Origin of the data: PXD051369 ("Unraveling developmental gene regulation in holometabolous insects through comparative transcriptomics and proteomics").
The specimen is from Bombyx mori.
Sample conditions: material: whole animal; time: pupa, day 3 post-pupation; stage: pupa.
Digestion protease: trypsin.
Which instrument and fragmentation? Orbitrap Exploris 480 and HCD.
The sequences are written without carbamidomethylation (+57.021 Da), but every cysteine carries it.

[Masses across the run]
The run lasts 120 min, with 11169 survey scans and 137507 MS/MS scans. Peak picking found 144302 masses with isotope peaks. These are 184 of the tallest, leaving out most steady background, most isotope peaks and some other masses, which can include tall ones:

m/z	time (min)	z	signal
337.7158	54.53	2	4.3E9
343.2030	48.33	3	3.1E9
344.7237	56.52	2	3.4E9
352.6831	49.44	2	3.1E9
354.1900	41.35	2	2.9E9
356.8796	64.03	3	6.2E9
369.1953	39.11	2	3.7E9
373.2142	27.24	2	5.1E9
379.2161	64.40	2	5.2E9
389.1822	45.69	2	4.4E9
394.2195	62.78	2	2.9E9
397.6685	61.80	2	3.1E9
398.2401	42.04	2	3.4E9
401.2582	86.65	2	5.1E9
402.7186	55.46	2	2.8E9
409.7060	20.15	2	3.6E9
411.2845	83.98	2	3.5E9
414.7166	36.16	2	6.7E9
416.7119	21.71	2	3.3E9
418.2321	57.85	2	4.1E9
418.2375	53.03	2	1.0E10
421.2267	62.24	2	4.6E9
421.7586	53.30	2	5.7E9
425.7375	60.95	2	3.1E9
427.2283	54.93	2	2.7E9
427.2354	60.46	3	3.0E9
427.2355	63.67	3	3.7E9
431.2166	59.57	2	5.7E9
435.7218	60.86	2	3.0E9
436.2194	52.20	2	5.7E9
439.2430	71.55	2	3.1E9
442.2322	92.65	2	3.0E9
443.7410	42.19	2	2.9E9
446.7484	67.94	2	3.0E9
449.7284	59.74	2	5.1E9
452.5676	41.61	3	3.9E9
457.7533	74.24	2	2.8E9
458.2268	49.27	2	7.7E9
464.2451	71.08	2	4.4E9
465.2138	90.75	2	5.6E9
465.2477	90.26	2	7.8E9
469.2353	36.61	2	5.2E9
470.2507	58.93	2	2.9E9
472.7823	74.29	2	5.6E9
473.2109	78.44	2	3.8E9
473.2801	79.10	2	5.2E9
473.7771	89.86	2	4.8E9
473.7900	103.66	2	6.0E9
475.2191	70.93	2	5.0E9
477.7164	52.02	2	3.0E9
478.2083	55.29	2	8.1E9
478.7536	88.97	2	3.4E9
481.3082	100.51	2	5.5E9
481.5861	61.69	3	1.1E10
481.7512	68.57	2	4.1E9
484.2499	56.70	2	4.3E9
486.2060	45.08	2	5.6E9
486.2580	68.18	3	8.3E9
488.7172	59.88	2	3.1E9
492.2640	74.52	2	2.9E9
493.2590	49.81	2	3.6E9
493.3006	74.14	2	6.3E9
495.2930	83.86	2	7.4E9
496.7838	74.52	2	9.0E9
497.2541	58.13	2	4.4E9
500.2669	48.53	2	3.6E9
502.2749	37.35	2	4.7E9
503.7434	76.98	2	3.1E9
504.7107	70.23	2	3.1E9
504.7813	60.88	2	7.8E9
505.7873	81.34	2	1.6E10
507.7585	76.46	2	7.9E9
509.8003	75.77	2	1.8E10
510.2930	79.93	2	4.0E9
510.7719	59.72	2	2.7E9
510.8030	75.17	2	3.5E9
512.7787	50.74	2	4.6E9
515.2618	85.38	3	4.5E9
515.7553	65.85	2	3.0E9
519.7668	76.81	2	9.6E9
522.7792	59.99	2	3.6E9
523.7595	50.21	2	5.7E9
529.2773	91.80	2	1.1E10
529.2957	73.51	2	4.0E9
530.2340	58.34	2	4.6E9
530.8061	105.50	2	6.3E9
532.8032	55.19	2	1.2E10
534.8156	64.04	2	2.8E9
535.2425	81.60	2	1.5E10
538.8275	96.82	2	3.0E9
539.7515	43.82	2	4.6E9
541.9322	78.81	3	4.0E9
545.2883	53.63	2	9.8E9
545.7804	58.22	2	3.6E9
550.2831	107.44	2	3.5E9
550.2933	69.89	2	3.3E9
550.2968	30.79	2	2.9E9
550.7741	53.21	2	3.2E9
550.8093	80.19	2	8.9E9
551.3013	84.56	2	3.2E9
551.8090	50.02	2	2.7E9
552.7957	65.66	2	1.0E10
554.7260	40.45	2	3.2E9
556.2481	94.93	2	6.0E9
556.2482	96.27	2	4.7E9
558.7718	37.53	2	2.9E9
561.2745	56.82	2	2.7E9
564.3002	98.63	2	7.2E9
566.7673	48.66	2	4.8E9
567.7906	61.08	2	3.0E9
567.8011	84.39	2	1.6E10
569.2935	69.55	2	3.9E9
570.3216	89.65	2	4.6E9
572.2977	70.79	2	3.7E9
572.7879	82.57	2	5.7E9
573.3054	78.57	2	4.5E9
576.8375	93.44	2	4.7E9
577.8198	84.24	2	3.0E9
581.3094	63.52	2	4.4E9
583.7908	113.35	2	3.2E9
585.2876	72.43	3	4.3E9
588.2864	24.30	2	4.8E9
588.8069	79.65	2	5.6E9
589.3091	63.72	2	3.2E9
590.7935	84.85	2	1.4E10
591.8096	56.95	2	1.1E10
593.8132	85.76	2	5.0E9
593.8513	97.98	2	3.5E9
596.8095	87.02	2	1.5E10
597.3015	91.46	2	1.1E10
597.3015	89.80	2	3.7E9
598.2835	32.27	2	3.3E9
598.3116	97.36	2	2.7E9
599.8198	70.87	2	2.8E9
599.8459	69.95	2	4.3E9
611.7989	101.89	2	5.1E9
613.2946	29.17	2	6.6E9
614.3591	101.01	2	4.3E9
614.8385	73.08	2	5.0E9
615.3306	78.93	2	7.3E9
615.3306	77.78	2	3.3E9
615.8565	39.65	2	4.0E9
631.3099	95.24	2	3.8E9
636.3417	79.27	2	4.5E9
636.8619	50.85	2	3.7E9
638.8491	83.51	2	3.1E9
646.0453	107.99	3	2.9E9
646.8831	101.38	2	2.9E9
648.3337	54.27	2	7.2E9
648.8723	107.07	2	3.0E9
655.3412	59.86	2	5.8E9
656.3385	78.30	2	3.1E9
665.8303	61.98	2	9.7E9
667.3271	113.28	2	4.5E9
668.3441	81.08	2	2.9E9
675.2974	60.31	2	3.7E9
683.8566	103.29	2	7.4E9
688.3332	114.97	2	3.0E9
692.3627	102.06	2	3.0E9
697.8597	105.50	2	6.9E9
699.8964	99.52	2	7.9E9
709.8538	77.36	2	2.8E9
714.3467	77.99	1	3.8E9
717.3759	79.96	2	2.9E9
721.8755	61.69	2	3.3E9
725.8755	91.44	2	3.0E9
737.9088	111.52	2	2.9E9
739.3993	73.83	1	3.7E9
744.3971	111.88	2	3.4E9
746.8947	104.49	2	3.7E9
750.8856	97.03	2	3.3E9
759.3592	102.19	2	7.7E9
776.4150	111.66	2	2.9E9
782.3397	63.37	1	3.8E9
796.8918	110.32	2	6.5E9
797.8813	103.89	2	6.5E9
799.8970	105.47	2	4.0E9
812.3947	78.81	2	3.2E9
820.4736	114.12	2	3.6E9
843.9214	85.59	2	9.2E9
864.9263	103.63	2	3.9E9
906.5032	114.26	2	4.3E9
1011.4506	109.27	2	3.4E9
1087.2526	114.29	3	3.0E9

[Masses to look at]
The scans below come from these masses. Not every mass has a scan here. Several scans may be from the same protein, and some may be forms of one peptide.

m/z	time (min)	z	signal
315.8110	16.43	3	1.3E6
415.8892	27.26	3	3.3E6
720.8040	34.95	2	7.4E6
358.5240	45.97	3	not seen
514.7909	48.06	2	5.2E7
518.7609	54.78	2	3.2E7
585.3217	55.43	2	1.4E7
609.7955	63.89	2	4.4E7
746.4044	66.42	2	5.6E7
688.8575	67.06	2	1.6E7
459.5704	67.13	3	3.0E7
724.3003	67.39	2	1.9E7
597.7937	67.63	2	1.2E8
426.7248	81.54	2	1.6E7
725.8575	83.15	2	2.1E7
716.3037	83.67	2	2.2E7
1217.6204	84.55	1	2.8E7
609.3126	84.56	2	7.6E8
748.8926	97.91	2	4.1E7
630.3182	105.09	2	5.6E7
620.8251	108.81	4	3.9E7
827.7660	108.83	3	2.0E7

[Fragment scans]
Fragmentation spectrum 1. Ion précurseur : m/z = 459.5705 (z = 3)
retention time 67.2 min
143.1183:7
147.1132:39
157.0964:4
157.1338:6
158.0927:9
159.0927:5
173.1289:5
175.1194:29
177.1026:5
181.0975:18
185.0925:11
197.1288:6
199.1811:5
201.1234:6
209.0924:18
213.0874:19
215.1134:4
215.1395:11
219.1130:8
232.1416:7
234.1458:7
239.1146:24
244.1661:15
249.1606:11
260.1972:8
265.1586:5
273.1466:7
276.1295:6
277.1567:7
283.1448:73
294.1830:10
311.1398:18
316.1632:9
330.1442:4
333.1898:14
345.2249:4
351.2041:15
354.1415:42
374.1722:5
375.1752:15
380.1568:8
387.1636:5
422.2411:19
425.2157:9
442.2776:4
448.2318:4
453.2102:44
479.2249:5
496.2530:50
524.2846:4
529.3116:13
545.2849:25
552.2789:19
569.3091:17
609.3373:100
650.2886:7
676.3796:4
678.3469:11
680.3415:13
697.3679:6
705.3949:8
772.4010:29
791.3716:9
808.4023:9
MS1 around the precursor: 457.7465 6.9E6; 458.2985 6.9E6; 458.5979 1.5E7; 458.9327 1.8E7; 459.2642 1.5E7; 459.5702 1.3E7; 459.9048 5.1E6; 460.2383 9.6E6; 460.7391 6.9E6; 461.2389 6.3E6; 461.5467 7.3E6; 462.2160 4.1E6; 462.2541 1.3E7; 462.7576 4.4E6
Top candidate: THDVVQQFAGFK
Probability: 0.99
Competing matches: nothing close
Annotation:
m/z 147.1132: y1
m/z 294.1830: y2
m/z 351.2041: y3
m/z 422.2411: y4
m/z 569.3091: y5
m/z 697.3679: y6
m/z 239.1146: b2
m/z 354.1415: b3
m/z 453.2102: b4
m/z 552.2789: b5
m/z 680.3415: b6
m/z 808.4023: b7
m/z 277.1567: y2-NH3
m/z 791.3716: b7-NH3
m/z 425.2157: a4
m/z 524.2846: a5

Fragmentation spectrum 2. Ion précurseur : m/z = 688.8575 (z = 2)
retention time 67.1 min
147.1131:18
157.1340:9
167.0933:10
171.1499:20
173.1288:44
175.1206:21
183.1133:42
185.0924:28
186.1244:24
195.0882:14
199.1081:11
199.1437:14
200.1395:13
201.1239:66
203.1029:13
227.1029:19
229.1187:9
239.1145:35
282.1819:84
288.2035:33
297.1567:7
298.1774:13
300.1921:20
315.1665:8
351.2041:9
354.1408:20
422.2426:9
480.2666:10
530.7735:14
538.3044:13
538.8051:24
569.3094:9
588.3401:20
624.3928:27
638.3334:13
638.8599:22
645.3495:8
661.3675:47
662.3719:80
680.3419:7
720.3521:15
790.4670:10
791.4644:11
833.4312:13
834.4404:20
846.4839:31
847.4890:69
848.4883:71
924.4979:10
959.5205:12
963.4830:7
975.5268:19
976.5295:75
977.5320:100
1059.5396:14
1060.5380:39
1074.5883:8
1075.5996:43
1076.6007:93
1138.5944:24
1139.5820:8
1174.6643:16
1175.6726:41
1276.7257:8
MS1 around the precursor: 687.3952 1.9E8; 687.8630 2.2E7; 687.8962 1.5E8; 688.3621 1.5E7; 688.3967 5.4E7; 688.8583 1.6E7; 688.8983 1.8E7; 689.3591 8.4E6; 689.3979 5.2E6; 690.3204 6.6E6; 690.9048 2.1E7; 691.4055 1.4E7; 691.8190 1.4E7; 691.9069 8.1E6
The same neutral mass as scan 1, at another charge and at about the same time. Shared peaks include scan 1's b2, b3, b6, y1, y3, y4 and y5.
Top candidate: THDVVQQFAGFK
Probability: 0.90
Competing matches: nothing close
Annotation:
m/z 147.1131: y1
m/z 351.2041: y3
m/z 422.2426: y4
m/z 569.3094: y5
m/z 924.4979: y8
m/z 1138.5944: y10
m/z 638.3334: y11 2+
m/z 239.1145: b2
m/z 354.1408: b3
m/z 680.3419: b6
Looks chimeric with: VTVVEGKPFELR, 2+, precursor 687.39. Ions: y1 175.1206, b2 201.1239, y2 288.2035, b3 300.1921, y5 661.3675, y7 846.4839, y8 975.5268

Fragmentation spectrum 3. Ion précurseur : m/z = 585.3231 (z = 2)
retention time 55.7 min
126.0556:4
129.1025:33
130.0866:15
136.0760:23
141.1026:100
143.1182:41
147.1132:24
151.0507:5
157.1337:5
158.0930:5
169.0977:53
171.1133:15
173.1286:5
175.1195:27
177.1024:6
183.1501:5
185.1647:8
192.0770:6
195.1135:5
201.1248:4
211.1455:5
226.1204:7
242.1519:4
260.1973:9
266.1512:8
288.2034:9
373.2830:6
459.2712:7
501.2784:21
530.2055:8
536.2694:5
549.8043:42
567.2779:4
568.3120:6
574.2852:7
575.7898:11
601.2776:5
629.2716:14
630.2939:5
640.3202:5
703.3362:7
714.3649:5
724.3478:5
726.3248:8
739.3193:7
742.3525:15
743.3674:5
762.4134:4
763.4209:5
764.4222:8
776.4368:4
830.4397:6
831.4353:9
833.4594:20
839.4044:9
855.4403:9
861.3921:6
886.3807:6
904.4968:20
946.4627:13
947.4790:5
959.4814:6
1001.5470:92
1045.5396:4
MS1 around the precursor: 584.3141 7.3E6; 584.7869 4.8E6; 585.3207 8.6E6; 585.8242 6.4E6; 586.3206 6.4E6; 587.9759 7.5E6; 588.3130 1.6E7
Top candidate: APPAGSGCVLLK
Probability: 0.99
Competing matches: nothing close
Annotation:
m/z 147.1132: y1
m/z 260.1973: y2
m/z 373.2830: y3
m/z 776.4368: y7
m/z 833.4594: y8
m/z 904.4968: y9
m/z 1001.5470: y10
m/z 501.2784: y10 2+
m/z 549.8043: y11 2+
m/z 169.0977: b2
m/z 266.1512: b3
m/z 129.1025: y1-H2O
m/z 130.0866: y1-NH3
m/z 141.1026: a2
m/z 195.1135: internal PP
m/z 226.1204: internal PAG
m/z 530.2055: internal PAGSGC

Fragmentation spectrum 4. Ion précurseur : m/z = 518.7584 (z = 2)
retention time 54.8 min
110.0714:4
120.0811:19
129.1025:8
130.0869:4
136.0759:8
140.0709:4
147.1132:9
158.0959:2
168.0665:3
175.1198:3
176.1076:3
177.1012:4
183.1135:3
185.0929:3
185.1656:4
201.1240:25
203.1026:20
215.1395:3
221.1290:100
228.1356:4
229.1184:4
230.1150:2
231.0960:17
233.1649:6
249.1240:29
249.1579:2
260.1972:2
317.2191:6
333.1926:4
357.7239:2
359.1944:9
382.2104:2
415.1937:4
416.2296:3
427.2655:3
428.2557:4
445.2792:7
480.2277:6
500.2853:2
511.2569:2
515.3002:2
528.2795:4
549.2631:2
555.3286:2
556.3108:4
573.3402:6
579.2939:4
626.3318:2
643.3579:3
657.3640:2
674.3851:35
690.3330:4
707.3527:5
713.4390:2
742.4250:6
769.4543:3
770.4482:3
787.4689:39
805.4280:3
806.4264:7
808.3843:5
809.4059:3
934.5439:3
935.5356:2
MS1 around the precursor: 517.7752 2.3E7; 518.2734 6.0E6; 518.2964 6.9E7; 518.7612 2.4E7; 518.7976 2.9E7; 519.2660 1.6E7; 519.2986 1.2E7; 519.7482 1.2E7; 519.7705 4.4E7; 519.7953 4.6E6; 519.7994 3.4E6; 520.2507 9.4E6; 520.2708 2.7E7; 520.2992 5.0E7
Top candidate: TEVQVM[+15.9949]WK
Probability: 0.90
Competing matches: nothing close
Annotation:
m/z 147.1132: y1
m/z 333.1926: y2
m/z 480.2277: y3
m/z 579.2939: y4
m/z 707.3527: y5
m/z 806.4264: y6
m/z 231.0960: b2
m/z 129.1025: y1-H2O
m/z 130.0869: y1-NH3
m/z 416.2296: y3-CH4SO
m/z 515.3002: y4-CH4SO
m/z 643.3579: y5-CH4SO
m/z 690.3330: y5-NH3
m/z 742.4250: y6-CH4SO
m/z 203.1026: a2

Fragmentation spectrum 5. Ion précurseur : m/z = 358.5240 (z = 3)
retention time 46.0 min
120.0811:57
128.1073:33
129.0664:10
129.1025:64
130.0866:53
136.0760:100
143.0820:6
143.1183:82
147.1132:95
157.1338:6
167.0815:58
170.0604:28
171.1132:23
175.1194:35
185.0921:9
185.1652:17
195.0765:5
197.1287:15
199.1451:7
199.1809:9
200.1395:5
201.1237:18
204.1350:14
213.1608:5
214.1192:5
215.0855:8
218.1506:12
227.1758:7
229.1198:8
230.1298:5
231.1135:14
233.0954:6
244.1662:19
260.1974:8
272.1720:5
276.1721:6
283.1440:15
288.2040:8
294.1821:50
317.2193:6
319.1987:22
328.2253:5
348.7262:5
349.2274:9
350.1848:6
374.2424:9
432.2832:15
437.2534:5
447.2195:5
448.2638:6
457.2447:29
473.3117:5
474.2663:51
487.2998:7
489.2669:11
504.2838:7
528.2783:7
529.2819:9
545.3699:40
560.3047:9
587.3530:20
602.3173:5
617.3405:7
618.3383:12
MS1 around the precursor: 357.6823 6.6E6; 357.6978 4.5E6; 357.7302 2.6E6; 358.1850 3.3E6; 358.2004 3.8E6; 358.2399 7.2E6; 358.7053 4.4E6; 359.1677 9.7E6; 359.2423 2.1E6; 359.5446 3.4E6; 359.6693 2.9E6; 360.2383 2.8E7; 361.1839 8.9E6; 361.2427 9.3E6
Top candidate: QFVNHMGLK
Probability: 0.99
Competing matches: nothing close
Annotation:
m/z 147.1132: y1
m/z 260.1974: y2
m/z 317.2193: y3
m/z 448.2638: y4
m/z 350.1848: y6 2+
m/z 129.1025: y1-H2O
m/z 130.0866: y1-NH3
m/z 120.0811: F immonium

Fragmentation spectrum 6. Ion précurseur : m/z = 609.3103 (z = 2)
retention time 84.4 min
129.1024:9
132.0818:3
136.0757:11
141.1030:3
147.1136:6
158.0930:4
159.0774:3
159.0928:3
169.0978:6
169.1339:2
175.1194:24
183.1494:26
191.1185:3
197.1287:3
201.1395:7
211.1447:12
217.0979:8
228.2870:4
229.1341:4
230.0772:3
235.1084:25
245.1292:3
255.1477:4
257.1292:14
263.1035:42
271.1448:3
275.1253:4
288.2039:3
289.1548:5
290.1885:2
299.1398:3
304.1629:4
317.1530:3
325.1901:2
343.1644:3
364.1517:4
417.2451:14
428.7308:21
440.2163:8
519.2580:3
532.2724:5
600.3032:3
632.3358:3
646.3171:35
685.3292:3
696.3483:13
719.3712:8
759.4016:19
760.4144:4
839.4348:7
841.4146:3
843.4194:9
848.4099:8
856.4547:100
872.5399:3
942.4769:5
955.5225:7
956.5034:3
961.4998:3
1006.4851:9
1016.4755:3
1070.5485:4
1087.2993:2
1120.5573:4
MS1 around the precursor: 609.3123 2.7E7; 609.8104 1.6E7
Top candidate: FDVPINDIER
Probability: 0.99
Competing matches: nothing close
Annotation:
m/z 175.1194: y1
m/z 304.1629: y2
m/z 417.2451: y3
m/z 532.2724: y4
m/z 646.3171: y5
m/z 759.4016: y6
m/z 856.4547: y7
m/z 428.7308: y7 2+
m/z 955.5225: y8
m/z 1070.5485: y9
m/z 263.1035: b2
m/z 158.0930: y1-NH3
m/z 839.4348: y7-NH3
m/z 235.1084: a2
m/z 600.3032: p-H2O 2+
m/z 169.1339: internal VP-CO
m/z 183.1494: internal PI-CO
m/z 197.1287: internal VP
m/z 211.1447: internal PI
m/z 230.0772: internal ND
m/z 325.1901: internal PIN
m/z 343.1644: internal IND
m/z 440.2163: internal PIND

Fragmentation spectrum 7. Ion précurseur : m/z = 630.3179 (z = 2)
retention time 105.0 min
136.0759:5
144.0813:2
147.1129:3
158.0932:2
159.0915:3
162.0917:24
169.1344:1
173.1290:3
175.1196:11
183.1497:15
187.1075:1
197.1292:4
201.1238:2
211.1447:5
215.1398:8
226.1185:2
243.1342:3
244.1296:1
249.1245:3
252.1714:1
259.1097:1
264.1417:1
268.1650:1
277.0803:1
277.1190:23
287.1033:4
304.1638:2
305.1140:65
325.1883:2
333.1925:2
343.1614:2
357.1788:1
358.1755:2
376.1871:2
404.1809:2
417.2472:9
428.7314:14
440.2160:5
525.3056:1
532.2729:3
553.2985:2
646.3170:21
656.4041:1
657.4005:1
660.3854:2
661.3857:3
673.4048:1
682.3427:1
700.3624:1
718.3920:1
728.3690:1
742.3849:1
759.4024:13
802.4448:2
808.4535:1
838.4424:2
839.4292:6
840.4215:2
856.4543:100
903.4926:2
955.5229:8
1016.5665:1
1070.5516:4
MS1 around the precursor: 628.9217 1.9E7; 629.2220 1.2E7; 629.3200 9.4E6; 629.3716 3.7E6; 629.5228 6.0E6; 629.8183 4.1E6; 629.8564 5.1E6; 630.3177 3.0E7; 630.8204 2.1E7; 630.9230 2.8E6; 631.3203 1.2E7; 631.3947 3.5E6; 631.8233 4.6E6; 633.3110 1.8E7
Against scan 6, the neutral mass is about 42.02 Da heavier. Recurring here: that scan's y3, y4, y5, y6, y7, y7 2+, y8 and y9. Shifted by that mass: scan 6's b2 to 305.1140.
Top candidate: [+42.0106]-FDVPINDIER
Probability: 0.85
Competing matches: another sequence or form 0.15
Annotation:
m/z 175.1196: y1
m/z 304.1638: y2
m/z 417.2472: y3
m/z 532.2729: y4
m/z 646.3170: y5
m/z 759.4024: y6
m/z 856.4543: y7
m/z 428.7314: y7 2+
m/z 955.5229: y8
m/z 1070.5516: y9
m/z 305.1140: b2
m/z 404.1809: b3
m/z 728.3690: b6
m/z 158.0932: y1-NH3
m/z 838.4424: y7-H2O
m/z 839.4292: y7-NH3
m/z 287.1033: b2-H2O
m/z 162.0917: a1
m/z 277.1190: a2
m/z 376.1871: a3
m/z 169.1344: internal VP-CO
m/z 183.1497: internal PI-CO
m/z 197.1292: internal VP
m/z 211.1447: internal PI
m/z 215.1398: internal IE-CO
m/z 243.1342: internal IE
m/z 325.1883: internal PIN
m/z 343.1614: internal IND
m/z 440.2160: internal PIND
m/z 553.2985: internal PINDI
m/z 682.3427: internal PINDIE

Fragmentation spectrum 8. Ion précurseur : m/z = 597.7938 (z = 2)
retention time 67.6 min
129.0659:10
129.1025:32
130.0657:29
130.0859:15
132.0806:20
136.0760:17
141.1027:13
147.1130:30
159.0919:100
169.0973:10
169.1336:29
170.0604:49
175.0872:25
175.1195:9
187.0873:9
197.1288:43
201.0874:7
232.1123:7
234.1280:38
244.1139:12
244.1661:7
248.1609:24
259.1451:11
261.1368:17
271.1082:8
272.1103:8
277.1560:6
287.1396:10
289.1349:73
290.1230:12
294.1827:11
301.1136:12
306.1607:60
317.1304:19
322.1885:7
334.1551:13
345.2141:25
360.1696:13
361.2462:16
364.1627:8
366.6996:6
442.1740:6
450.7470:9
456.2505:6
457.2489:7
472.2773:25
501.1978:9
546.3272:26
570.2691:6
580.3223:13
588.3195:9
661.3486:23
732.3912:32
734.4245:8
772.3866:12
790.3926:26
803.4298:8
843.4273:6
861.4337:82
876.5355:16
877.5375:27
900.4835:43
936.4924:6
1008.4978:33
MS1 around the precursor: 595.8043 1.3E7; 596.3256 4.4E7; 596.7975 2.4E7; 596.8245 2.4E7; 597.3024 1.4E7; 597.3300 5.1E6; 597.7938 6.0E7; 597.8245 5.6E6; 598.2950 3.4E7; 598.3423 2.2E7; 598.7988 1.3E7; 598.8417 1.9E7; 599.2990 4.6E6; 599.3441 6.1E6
Top candidate: WFAEDGQLTK
Probability: 0.99
Competing matches: nothing close
Annotation:
m/z 147.1130: y1
m/z 248.1609: y2
m/z 361.2462: y3
m/z 546.3272: y5
m/z 661.3486: y6
m/z 790.3926: y7
m/z 861.4337: y8
m/z 1008.4978: y9
m/z 334.1551: b2
m/z 129.1025: y1-H2O
m/z 130.0859: y1-NH3
m/z 472.2773: y4-NH3
m/z 772.3866: y7-H2O
m/z 843.4273: y8-H2O
m/z 306.1607: a2
m/z 301.1136: internal DGQ
m/z 159.0919: W immonium

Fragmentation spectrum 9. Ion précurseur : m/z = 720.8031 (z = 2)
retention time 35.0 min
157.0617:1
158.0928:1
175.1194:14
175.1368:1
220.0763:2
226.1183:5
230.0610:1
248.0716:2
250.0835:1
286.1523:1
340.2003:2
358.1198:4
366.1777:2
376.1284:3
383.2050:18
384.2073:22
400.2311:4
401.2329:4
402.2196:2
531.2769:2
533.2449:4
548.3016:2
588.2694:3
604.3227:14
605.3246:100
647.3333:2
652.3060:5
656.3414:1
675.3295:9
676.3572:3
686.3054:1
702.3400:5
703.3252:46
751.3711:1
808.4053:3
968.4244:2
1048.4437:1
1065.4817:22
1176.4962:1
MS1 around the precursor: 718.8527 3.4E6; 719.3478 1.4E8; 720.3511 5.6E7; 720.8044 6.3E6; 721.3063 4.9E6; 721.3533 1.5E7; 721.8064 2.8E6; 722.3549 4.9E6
Top candidate: CSQPCGVGYQER
Probability: 0.99
Competing matches: nothing close
Annotation:
m/z 175.1194: y1
m/z 652.3060: y5
m/z 751.3711: y6
m/z 808.4053: y7
m/z 968.4244: y8
m/z 1065.4817: y9
m/z 533.2449: y9 2+
m/z 248.0716: b2
m/z 376.1284: b3
m/z 158.0928: y1-NH3
m/z 286.1523: y2-H2O
m/z 1048.4437: y9-NH3
m/z 1176.4962: y10-NH3
m/z 588.2694: y10-H2O 2+
m/z 230.0610: b2-H2O
m/z 358.1198: b3-H2O
m/z 220.0763: a2

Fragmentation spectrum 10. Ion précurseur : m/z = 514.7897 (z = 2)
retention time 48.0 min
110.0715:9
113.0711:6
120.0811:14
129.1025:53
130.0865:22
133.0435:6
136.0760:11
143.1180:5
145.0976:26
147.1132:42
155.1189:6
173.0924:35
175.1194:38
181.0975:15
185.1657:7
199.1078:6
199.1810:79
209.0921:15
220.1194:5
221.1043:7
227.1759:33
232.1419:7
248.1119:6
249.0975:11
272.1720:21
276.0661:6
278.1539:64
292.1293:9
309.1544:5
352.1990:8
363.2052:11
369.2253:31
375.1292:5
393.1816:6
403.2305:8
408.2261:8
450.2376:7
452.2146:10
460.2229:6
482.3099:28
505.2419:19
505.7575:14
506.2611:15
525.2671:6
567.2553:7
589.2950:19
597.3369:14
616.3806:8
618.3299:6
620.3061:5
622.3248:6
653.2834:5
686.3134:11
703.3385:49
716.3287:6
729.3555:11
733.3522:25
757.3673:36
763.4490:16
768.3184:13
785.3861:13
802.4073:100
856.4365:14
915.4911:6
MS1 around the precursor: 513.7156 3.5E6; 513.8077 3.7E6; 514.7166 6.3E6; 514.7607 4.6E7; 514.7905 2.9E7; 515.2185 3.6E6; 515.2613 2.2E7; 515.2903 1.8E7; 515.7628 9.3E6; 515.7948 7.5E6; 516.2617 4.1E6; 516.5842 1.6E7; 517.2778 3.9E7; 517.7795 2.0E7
Top candidate: LIVNGEVER
Probability: 0.99
Competing matches: nothing close
Annotation:
m/z 175.1194: y1
m/z 403.2305: y3
m/z 589.2950: y5
m/z 703.3385: y6
m/z 802.4073: y7
m/z 915.4911: y8
m/z 227.1759: b2
m/z 686.3134: y6-NH3
m/z 785.3861: y7-NH3
m/z 199.1810: a2
Looks chimeric with: TAVCDIPPR, 2+, precursor 514.76. Ions: b2 173.0924, y2 272.1720, y3 369.2253, y4 482.3099, y5 597.3369, y6 757.3673, y7 856.4365

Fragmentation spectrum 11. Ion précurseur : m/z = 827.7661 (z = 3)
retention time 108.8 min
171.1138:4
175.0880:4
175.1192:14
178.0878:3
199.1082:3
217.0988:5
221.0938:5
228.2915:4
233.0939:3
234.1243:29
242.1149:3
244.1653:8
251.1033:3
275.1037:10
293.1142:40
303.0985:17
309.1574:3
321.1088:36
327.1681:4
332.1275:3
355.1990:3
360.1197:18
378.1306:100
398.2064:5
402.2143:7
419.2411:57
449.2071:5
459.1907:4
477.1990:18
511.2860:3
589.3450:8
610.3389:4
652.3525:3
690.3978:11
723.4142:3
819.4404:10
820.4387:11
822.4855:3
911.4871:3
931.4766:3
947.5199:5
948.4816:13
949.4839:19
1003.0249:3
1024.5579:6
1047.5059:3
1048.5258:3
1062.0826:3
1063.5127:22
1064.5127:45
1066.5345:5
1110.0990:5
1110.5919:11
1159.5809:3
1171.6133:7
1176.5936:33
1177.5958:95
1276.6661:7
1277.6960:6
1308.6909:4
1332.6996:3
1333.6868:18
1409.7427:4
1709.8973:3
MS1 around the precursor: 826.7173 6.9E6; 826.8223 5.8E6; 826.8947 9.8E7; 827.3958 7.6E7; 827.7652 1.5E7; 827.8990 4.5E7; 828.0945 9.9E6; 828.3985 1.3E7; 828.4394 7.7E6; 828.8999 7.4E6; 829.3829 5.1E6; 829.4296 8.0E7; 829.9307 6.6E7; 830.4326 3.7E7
Top candidate: NFPTQALWLTHFSDVIGATHPK selected as M+1
Probability: 0.90
Competing matches: nothing close
Annotation:
m/z 244.1653: y2
m/z 610.3389: y6
m/z 723.4142: y7
m/z 822.4855: y8
m/z 1024.5579: y10
m/z 1171.6133: y11
m/z 1308.6909: y12
m/z 1409.7427: y13
m/z 911.4871: y16 2+
m/z 1110.0990: y20 2+
m/z 234.1243: a2
m/z 1110.5919: y20 2+ isotope

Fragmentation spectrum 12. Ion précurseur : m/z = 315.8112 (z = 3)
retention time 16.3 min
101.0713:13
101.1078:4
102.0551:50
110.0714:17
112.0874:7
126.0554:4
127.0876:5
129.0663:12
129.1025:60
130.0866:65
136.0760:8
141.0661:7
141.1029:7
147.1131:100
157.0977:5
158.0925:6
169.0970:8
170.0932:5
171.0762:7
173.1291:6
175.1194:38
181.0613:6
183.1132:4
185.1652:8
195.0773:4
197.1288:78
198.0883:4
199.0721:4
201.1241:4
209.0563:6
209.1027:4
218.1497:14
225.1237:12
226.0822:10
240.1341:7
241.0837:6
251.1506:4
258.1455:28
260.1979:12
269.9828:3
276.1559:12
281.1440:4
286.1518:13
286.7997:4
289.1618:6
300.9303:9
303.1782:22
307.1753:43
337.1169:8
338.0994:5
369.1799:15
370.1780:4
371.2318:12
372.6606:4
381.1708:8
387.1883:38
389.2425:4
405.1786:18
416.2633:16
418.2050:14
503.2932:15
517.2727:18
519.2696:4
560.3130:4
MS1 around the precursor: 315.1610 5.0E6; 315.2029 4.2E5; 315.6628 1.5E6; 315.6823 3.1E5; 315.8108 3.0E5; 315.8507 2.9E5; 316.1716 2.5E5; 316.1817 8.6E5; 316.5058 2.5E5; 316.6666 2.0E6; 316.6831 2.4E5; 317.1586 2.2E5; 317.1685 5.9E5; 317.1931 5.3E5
Top candidate: no reliable match

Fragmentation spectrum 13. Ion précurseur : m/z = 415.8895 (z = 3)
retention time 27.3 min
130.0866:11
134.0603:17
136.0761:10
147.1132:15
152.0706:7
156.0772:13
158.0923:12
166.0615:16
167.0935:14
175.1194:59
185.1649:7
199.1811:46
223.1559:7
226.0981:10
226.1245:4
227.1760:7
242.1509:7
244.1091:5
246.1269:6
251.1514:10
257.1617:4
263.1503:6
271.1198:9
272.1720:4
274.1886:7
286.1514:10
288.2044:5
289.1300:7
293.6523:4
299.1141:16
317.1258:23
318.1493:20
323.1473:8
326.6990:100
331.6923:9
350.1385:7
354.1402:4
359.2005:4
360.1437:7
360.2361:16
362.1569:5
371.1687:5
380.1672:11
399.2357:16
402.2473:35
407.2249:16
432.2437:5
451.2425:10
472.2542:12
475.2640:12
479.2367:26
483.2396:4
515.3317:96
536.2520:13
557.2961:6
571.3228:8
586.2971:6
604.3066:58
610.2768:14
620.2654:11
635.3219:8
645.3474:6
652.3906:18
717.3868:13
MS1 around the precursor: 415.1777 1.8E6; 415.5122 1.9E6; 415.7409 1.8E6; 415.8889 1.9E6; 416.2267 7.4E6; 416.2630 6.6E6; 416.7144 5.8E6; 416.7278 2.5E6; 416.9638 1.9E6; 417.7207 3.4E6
Top candidate: not identified

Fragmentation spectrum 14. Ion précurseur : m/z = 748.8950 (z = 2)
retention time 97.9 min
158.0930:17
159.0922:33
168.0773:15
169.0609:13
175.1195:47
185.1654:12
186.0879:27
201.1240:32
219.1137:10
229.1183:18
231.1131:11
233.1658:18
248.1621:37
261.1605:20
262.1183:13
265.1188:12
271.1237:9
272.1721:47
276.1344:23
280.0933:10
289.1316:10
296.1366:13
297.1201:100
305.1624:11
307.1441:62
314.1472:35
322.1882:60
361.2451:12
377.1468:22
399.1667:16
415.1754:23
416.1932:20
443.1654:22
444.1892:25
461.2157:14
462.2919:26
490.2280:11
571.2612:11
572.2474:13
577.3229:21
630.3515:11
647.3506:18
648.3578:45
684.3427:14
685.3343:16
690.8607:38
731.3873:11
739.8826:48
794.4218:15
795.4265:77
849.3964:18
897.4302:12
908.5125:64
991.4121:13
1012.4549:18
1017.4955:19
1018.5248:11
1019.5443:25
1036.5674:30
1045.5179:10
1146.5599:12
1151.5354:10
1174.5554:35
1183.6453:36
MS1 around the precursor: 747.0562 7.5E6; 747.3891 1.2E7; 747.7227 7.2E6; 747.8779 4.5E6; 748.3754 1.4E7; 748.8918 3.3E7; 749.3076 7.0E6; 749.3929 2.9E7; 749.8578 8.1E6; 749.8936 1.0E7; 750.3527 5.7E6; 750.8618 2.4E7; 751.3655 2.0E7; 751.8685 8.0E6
Top candidate: QGQFQLFADTLTK
Probability: 0.99
Competing matches: nothing close
Annotation:
m/z 248.1621: y2
m/z 361.2451: y3
m/z 462.2919: y4
m/z 577.3229: y5
m/z 648.3578: y6
m/z 795.4265: y7
m/z 908.5125: y8
m/z 1036.5674: y9
m/z 1183.6453: y10
m/z 186.0879: b2
m/z 314.1472: b3
m/z 461.2157: b4
m/z 630.3515: y6-H2O
m/z 1019.5443: y9-NH3
m/z 647.3506: y11-H2O 2+
m/z 168.0773: b2-H2O
m/z 169.0609: b2-NH3
m/z 296.1366: b3-H2O
m/z 297.1201: b3-NH3
m/z 444.1892: b4-NH3
m/z 571.2612: b5-H2O
m/z 572.2474: b5-NH3
m/z 684.3427: b6-H2O
m/z 685.3343: b6-NH3
m/z 158.0930: a2
m/z 739.8826: p-H2O 2+
m/z 219.1137: internal FA
m/z 233.1658: internal LF-CO
m/z 261.1605: internal LF
m/z 276.1344: internal QF

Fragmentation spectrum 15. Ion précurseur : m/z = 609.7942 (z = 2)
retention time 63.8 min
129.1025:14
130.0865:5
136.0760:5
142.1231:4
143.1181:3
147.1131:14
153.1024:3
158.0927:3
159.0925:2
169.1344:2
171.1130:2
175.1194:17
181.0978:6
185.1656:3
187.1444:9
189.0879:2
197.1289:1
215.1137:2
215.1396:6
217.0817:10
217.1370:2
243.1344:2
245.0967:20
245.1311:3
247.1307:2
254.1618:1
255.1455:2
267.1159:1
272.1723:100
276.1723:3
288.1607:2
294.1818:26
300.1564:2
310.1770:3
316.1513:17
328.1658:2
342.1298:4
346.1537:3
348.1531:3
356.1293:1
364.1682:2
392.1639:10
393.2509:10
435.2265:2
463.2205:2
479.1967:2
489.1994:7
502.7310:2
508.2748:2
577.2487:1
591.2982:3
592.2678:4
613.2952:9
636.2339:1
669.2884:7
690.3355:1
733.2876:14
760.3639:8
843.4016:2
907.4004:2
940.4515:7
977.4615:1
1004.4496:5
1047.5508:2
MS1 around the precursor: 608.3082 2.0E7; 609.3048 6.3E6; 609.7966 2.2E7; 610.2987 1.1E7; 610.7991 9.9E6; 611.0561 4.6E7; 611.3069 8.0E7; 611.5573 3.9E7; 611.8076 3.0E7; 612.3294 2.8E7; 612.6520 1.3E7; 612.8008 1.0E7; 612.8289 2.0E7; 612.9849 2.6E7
Top candidate: ITPM[+15.9949]FPEDPR
Probability: 0.90
Competing matches: nothing close
Annotation:
m/z 175.1194: y1
m/z 272.1723: y2
m/z 613.2952: y5
m/z 760.3639: y6
m/z 907.4004: y7
m/z 1004.4496: y8
m/z 502.7310: y8 2+
m/z 215.1396: b2
m/z 158.0927: y1-NH3
m/z 254.1618: y2-H2O
m/z 255.1455: y2-NH3
m/z 843.4016: y7-CH4SO
m/z 940.4515: y8-CH4SO
m/z 197.1289: b2-H2O
m/z 294.1818: b3-H2O
m/z 187.1444: a2
m/z 245.0967: internal PM[+15.9949]
m/z 245.1311: internal FP
m/z 342.1298: internal PED
m/z 392.1639: internal PM[+15.9949]F
m/z 489.1994: internal FPED
m/z 733.2876: internal PM[+15.9949]FPED

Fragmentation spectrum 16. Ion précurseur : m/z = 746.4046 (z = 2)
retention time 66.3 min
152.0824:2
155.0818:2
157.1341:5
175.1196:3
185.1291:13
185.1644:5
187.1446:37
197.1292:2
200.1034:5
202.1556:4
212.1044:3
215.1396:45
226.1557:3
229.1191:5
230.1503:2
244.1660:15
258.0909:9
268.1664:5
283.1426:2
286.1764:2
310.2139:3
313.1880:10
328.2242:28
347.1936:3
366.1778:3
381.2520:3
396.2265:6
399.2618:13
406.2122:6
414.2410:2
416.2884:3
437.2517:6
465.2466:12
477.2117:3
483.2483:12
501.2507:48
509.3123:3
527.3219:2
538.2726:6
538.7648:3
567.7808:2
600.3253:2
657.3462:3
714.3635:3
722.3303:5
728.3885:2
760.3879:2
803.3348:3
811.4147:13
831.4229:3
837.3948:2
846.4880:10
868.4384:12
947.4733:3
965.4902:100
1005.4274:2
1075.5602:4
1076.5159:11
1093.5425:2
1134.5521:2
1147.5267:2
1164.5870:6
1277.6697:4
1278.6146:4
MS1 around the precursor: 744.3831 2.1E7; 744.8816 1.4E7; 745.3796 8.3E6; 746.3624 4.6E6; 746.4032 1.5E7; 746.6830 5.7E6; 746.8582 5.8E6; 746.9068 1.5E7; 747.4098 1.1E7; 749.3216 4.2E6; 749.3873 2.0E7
Top candidate: TILAQPGPGGVPCPK
Probability: 0.99
Competing matches: nothing close
Annotation:
m/z 244.1660: y2
m/z 501.2507: y4
m/z 600.3253: y5
m/z 657.3462: y6
m/z 714.3635: y7
m/z 811.4147: y8
m/z 406.2122: y8 2+
m/z 868.4384: y9
m/z 965.4902: y10
m/z 483.2483: y10 2+
m/z 1093.5425: y11
m/z 1164.5870: y12
m/z 1277.6697: y13
m/z 215.1396: b2
m/z 328.2242: b3
m/z 399.2618: b4
m/z 527.3219: b5
m/z 226.1557: y2-H2O
m/z 1076.5159: y11-NH3
m/z 538.7648: y11-NH3 2+
m/z 197.1292: b2-H2O
m/z 310.2139: b3-H2O
m/z 381.2520: b4-H2O
m/z 509.3123: b5-H2O
m/z 187.1446: a2
m/z 155.0818: internal PG
m/z 157.1341: internal LA-CO
m/z 185.1291: internal LA
m/z 200.1034: internal AQ
m/z 212.1044: internal GPG
m/z 258.0909: internal PC
m/z 283.1426: internal QPG
m/z 313.1880: internal LAQ
m/z 366.1778: internal PGPGG
m/z 465.2466: internal PGPGGV

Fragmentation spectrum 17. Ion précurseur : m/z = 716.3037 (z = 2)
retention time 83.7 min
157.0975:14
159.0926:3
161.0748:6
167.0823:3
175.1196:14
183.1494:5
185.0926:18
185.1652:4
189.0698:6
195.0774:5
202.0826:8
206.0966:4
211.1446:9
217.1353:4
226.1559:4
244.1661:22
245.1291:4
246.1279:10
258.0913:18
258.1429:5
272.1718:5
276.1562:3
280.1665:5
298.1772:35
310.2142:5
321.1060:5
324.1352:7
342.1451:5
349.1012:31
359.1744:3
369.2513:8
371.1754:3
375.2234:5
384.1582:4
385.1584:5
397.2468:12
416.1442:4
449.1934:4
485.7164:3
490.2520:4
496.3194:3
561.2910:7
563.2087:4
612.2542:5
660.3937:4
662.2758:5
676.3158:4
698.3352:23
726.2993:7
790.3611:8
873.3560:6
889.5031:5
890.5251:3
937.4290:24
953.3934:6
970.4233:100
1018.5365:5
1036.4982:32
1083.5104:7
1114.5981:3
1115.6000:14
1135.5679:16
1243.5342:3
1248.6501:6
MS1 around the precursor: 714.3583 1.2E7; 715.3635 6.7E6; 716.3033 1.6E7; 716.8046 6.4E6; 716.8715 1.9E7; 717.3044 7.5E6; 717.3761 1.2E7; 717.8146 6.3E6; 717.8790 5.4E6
Top candidate: GMCIPFNYGGCR
Probability: 0.99
Competing matches: nothing close
Annotation:
m/z 175.1196: y1
m/z 449.1934: y4
m/z 612.2542: y5
m/z 726.2993: y6
m/z 970.4233: y8
m/z 485.7164: y8 2+
m/z 1083.5104: y9
m/z 1243.5342: y10
m/z 189.0698: b2
m/z 349.1012: b3
m/z 953.3934: y8-NH3
m/z 161.0748: a2
m/z 321.1060: a3
m/z 359.1744: internal PFN
m/z 371.1754: internal CIP
Looks chimeric with: SPLVVFNDADVEK, 2+, precursor 716.87. Ions: b2 185.0926, y2 276.1562, b3 298.1772, y3 375.2234, b4 397.2468, y4 490.2520, y5 561.2910, y6 676.3158, y7 790.3611, y8 937.4290, y9 1036.4982, y10 1135.5679, y11 1248.6501

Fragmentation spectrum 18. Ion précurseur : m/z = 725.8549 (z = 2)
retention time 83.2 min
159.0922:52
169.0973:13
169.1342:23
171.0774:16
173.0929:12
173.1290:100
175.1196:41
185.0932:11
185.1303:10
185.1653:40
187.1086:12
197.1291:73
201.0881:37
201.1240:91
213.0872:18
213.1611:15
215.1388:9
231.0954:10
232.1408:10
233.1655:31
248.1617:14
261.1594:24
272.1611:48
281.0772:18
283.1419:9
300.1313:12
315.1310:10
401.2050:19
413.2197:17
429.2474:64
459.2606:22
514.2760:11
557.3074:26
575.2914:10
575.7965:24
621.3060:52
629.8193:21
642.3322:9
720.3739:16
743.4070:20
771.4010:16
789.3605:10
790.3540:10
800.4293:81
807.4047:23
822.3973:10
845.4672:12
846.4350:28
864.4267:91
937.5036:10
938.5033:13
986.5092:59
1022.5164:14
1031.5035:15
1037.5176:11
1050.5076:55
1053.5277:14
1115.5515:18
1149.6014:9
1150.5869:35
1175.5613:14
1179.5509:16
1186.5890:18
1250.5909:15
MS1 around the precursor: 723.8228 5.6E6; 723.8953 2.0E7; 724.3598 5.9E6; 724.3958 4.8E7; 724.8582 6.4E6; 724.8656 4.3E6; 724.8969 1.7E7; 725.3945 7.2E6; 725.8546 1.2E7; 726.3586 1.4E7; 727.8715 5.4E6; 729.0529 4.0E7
Top candidate: SLAEWGSVGLM[+15.9949]ER
Probability: 0.99
Competing matches: nothing close
Annotation:
m/z 175.1196: y1
m/z 621.3060: y5
m/z 720.3739: y6
m/z 807.4047: y7
m/z 864.4267: y8
m/z 1050.5076: y9
m/z 1179.5509: y10
m/z 1250.5909: y11
m/z 201.1240: b2
m/z 272.1611: b3
m/z 401.2050: b4
m/z 557.3074: y5-CH4SO
m/z 743.4070: y7-CH4SO
m/z 800.4293: y8-CH4SO
m/z 986.5092: y9-CH4SO
m/z 1115.5515: y10-CH4SO
m/z 1186.5890: y11-CH4SO
m/z 173.1290: a2
m/z 159.0922: W immonium

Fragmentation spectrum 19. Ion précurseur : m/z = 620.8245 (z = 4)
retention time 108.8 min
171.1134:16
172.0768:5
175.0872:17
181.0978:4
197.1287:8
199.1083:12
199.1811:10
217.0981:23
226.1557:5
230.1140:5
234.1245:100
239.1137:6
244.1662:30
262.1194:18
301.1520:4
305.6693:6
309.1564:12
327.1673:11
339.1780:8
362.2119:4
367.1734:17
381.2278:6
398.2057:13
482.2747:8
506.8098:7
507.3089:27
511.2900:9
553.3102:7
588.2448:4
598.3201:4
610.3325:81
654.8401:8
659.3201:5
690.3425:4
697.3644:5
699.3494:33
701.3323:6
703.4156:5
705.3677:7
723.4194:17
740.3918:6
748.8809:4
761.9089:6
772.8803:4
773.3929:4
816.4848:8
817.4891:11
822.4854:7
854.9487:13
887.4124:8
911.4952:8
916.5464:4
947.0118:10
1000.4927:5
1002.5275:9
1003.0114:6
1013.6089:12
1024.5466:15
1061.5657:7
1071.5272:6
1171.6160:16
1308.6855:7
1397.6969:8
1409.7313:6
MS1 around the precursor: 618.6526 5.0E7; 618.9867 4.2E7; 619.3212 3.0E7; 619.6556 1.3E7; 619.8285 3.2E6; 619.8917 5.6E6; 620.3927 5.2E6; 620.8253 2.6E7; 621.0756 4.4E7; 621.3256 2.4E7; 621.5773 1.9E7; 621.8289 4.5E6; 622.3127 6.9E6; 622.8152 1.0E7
Top candidate: NFPTQALWLTHFSDVIGATHPK
Probability: 0.99
Competing matches: nothing close
Annotation:
m/z 244.1662: y2
m/z 381.2278: y3
m/z 482.2747: y4
m/z 553.3102: y5
m/z 610.3325: y6
m/z 305.6693: y6 2+
m/z 723.4194: y7
m/z 362.2119: y7 2+
m/z 822.4854: y8
m/z 1024.5466: y10
m/z 1171.6160: y11
m/z 1308.6855: y12
m/z 654.8401: y12 2+
m/z 1409.7313: y13
m/z 705.3677: y13 2+
m/z 761.9089: y14 2+
m/z 854.9487: y15 2+
m/z 911.4952: y16 2+
m/z 947.0118: y17 2+
m/z 1061.5657: y19 2+
m/z 740.3918: y20 3+
m/z 262.1194: b2
m/z 659.3201: b6
m/z 226.1557: y2-H2O
m/z 1002.5275: y18-NH3 2+
m/z 234.1245: a2
m/z 171.1134: internal IG
m/z 181.0978: internal PT-H2O
m/z 199.1083: internal PT
m/z 230.1140: internal TQ
m/z 239.1137: internal TH
m/z 301.1520: internal TQA
m/z 309.1564: internal PTQ-H2O
m/z 327.1673: internal PTQ
m/z 367.1734: internal GATH
m/z 398.2057: internal PTQA
m/z 511.2900: internal PTQAL

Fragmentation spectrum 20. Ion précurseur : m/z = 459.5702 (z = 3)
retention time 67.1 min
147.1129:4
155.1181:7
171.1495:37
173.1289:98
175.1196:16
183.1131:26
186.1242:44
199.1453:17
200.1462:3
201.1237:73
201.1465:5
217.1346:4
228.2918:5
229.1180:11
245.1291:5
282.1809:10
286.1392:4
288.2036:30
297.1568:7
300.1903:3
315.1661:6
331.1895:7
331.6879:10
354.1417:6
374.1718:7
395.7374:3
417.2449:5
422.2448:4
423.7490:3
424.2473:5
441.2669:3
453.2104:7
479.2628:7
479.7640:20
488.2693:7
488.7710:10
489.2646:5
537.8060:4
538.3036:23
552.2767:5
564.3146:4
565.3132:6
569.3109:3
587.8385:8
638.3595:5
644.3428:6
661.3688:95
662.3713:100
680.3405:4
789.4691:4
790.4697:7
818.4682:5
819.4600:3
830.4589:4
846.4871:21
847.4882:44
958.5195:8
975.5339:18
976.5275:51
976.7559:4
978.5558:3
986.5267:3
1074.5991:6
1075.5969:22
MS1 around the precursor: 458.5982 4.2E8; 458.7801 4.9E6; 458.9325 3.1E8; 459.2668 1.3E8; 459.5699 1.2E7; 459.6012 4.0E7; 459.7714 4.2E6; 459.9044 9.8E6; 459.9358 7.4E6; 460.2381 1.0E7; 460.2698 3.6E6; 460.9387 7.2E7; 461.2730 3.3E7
The same precursor as scan 1 and at about the same time. Shared peaks include scan 1's b3, b4, b5, b6, y1, y4 and y5.
Top candidate: THDVVQQFAGFK
Probability: 0.90
Competing matches: nothing close
Annotation:
m/z 147.1129: y1
m/z 422.2448: y4
m/z 569.3109: y5
m/z 354.1417: b3
m/z 453.2104: b4
m/z 552.2767: b5
m/z 680.3405: b6
Looks chimeric with: VTVVEGKPFELR, 3+, precursor 458.60. Ions: y1 175.1196, b2 201.1237, y2 288.2036, b3 300.1903, y3 417.2449, y4 564.3146, y5 661.3688, y6 789.4691, y7 846.4871, y8 975.5339, y9 1074.5991

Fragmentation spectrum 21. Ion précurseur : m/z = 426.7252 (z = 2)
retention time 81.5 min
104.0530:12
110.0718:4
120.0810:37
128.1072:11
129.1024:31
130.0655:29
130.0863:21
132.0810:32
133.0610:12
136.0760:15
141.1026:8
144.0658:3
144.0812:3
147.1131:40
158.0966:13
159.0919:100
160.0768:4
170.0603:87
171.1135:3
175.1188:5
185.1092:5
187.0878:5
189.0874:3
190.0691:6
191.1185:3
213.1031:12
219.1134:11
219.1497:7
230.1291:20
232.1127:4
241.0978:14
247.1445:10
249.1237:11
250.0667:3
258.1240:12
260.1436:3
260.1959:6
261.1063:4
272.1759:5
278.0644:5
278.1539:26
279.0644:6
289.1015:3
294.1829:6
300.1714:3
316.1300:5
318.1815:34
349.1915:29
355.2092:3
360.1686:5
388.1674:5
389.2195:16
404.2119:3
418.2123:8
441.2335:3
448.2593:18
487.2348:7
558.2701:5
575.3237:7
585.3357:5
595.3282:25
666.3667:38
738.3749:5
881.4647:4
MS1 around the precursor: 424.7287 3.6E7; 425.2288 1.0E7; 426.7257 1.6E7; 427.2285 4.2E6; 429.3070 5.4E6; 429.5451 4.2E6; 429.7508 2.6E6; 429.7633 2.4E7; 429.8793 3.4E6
Top candidate: WAFVAMK
Probability: 0.99
Competing matches: nothing close
Annotation:
m/z 147.1131: y1
m/z 278.1539: y2
m/z 349.1915: y3
m/z 448.2593: y4
m/z 595.3282: y5
m/z 666.3667: y6
m/z 258.1240: b2
m/z 129.1024: y1-H2O
m/z 130.0863: y1-NH3
m/z 260.1436: y2-H2O
m/z 230.1291: a2
m/z 418.2123: p-NH3 2+
m/z 171.1135: internal VA
m/z 191.1185: internal AF-CO
m/z 219.1134: internal AF
m/z 219.1497: internal FV-CO
m/z 247.1445: internal FV
m/z 318.1815: internal AFV
m/z 389.2195: internal AFVA
m/z 104.0530: M immonium
m/z 120.0810: F immonium
m/z 159.0919: W immonium

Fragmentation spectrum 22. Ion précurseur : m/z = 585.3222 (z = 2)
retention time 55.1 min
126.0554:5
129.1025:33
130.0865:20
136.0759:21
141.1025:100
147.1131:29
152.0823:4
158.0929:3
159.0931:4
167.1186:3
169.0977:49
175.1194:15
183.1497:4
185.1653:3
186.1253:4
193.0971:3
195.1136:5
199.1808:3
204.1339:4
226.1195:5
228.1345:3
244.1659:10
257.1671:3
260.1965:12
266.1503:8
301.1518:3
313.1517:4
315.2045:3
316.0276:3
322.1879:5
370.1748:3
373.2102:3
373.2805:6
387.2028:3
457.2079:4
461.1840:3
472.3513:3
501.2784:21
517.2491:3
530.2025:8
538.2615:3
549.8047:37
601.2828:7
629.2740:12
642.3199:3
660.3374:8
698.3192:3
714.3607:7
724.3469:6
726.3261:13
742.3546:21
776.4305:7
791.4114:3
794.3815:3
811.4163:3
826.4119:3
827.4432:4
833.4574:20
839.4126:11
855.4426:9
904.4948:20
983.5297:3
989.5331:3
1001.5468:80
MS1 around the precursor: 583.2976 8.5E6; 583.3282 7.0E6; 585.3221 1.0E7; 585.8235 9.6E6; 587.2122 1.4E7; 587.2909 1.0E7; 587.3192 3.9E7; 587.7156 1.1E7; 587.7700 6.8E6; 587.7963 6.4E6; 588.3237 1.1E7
The same precursor as scan 3. The peaks in common include that scan's y2, y3, y7, y8, y9, y10, y10 2+ and y11 2+.
Top candidate: APPAGSGCVLLK
Probability: 0.99
Competing matches: nothing close
Annotation:
m/z 147.1131: y1
m/z 260.1965: y2
m/z 373.2805: y3
m/z 472.3513: y4
m/z 776.4305: y7
m/z 833.4574: y8
m/z 904.4948: y9
m/z 1001.5468: y10
m/z 501.2784: y10 2+
m/z 549.8047: y11 2+
m/z 169.0977: b2
m/z 266.1503: b3
m/z 538.2615: b7
m/z 129.1025: y1-H2O
m/z 130.0865: y1-NH3
m/z 983.5297: y10-H2O
m/z 141.1025: a2
m/z 167.1186: internal PP-CO
m/z 195.1136: internal PP
m/z 226.1195: internal PAG
m/z 313.1517: internal PAGS
m/z 370.1748: internal PAGSG
m/z 530.2025: internal PAGSGC

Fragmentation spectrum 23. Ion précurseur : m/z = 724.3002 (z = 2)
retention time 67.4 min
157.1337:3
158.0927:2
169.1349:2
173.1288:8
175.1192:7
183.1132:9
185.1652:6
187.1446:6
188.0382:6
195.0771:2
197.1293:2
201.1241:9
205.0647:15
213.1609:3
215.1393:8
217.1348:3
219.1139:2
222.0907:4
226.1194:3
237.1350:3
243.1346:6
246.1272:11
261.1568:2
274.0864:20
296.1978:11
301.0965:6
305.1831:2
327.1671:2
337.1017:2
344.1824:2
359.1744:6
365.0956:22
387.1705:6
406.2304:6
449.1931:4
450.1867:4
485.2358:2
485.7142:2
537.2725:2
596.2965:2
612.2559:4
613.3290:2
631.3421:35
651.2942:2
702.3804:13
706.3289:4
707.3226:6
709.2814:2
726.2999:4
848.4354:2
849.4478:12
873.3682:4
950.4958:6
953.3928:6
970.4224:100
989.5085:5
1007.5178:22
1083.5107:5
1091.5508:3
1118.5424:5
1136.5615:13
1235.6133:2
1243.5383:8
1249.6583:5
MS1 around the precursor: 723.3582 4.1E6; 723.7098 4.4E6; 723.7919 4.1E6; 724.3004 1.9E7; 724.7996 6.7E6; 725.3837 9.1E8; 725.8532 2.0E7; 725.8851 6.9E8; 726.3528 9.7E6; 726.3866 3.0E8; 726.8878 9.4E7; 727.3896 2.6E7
Relative to scan 17, the neutral mass is about 15.99 Da heavier. Shared peaks include scan 17's y1, y4, y5, y6, y8, y8 2+, y9 and y10. Shifted by that mass: that scan's b2 to 205.0647, b3 to 365.0956.
Top candidate: GM[+15.9949]CIPFNYGGCR
Probability: 0.99
Competing matches: nothing close
Annotation:
m/z 175.1192: y1
m/z 449.1931: y4
m/z 612.2559: y5
m/z 726.2999: y6
m/z 873.3682: y7
m/z 970.4224: y8
m/z 485.7142: y8 2+
m/z 1083.5107: y9
m/z 1243.5383: y10
m/z 205.0647: b2
m/z 365.0956: b3
m/z 158.0927: y1-NH3
m/z 953.3928: y8-NH3
m/z 301.0965: b3-CH4SO
m/z 337.1017: a3
m/z 359.1744: internal PFN

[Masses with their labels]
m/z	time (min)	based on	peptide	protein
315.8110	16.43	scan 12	unknown	-
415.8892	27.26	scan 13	unknown	-
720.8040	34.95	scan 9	CSQPCGVGYQER	Spondin-1 (A0A8R2ALG5)
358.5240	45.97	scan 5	QFVNHMGLK	Spondin-1 (A0A8R2ALG5)
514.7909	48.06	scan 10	LIVNGEVER	Spondin-1 (A0A8R2ALG5)
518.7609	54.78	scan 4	TEVQVM[+15.9949]WK	Spondin-1 (A0A8R2ALG5)
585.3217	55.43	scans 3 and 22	APPAGSGCVLLK	Spondin-1 (A0A8R2ALG5)
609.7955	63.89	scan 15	ITPM[+15.9949]FPEDPR	Spondin-1 (A0A8R2ALG5)
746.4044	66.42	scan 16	TILAQPGPGGVPCPK	Spondin-1 (A0A8R2ALG5)
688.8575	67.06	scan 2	THDVVQQFAGFK	Spondin-1 (A0A8R2ALG5)
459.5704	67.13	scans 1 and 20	THDVVQQFAGFK	Spondin-1 (A0A8R2ALG5)
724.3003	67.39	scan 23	GM[+15.9949]CIPFNYGGCR	Spondin-1 (A0A8R2ALG5)
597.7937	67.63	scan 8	WFAEDGQLTK	Spondin-1 (A0A8R2ALG5)
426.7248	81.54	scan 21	WAFVAMK	Spondin-1 (A0A8R2ALG5)
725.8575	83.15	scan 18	SLAEWGSVGLM[+15.9949]ER	Spondin-1 (A0A8R2ALG5)
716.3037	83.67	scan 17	GMCIPFNYGGCR	Spondin-1 (A0A8R2ALG5)
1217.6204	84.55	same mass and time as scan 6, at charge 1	FDVPINDIER	RpS15A
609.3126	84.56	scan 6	FDVPINDIER	RpS15A
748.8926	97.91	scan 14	QGQFQLFADTLTK	Spondin-1 (A0A8R2ALG5)
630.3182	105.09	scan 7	[+42.0106]-FDVPINDIER	RpS15A
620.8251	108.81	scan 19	NFPTQALWLTHFSDVIGATHPK	Spondin-1 (A0A8R2ALG5)
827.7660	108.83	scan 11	NFPTQALWLTHFSDVIGATHPK selected as M+1	Spondin-1 (A0A8R2ALG5)

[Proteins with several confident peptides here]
- Scans 1, 2, 3, 4, 5, 8, 9, 10, 11, 14, 15, 16, 17, 18, 19, 20, 21, 22 and 23: 14 peptides of Spondin-1 (A0A8R2ALG5). These scans cover residues 39-47, 63-74, 91-103, 121-140, 150-159, 196-217, 234-246, 351-360, 516-524, 636-654, 736-747 and 750-764 of its 776 residues.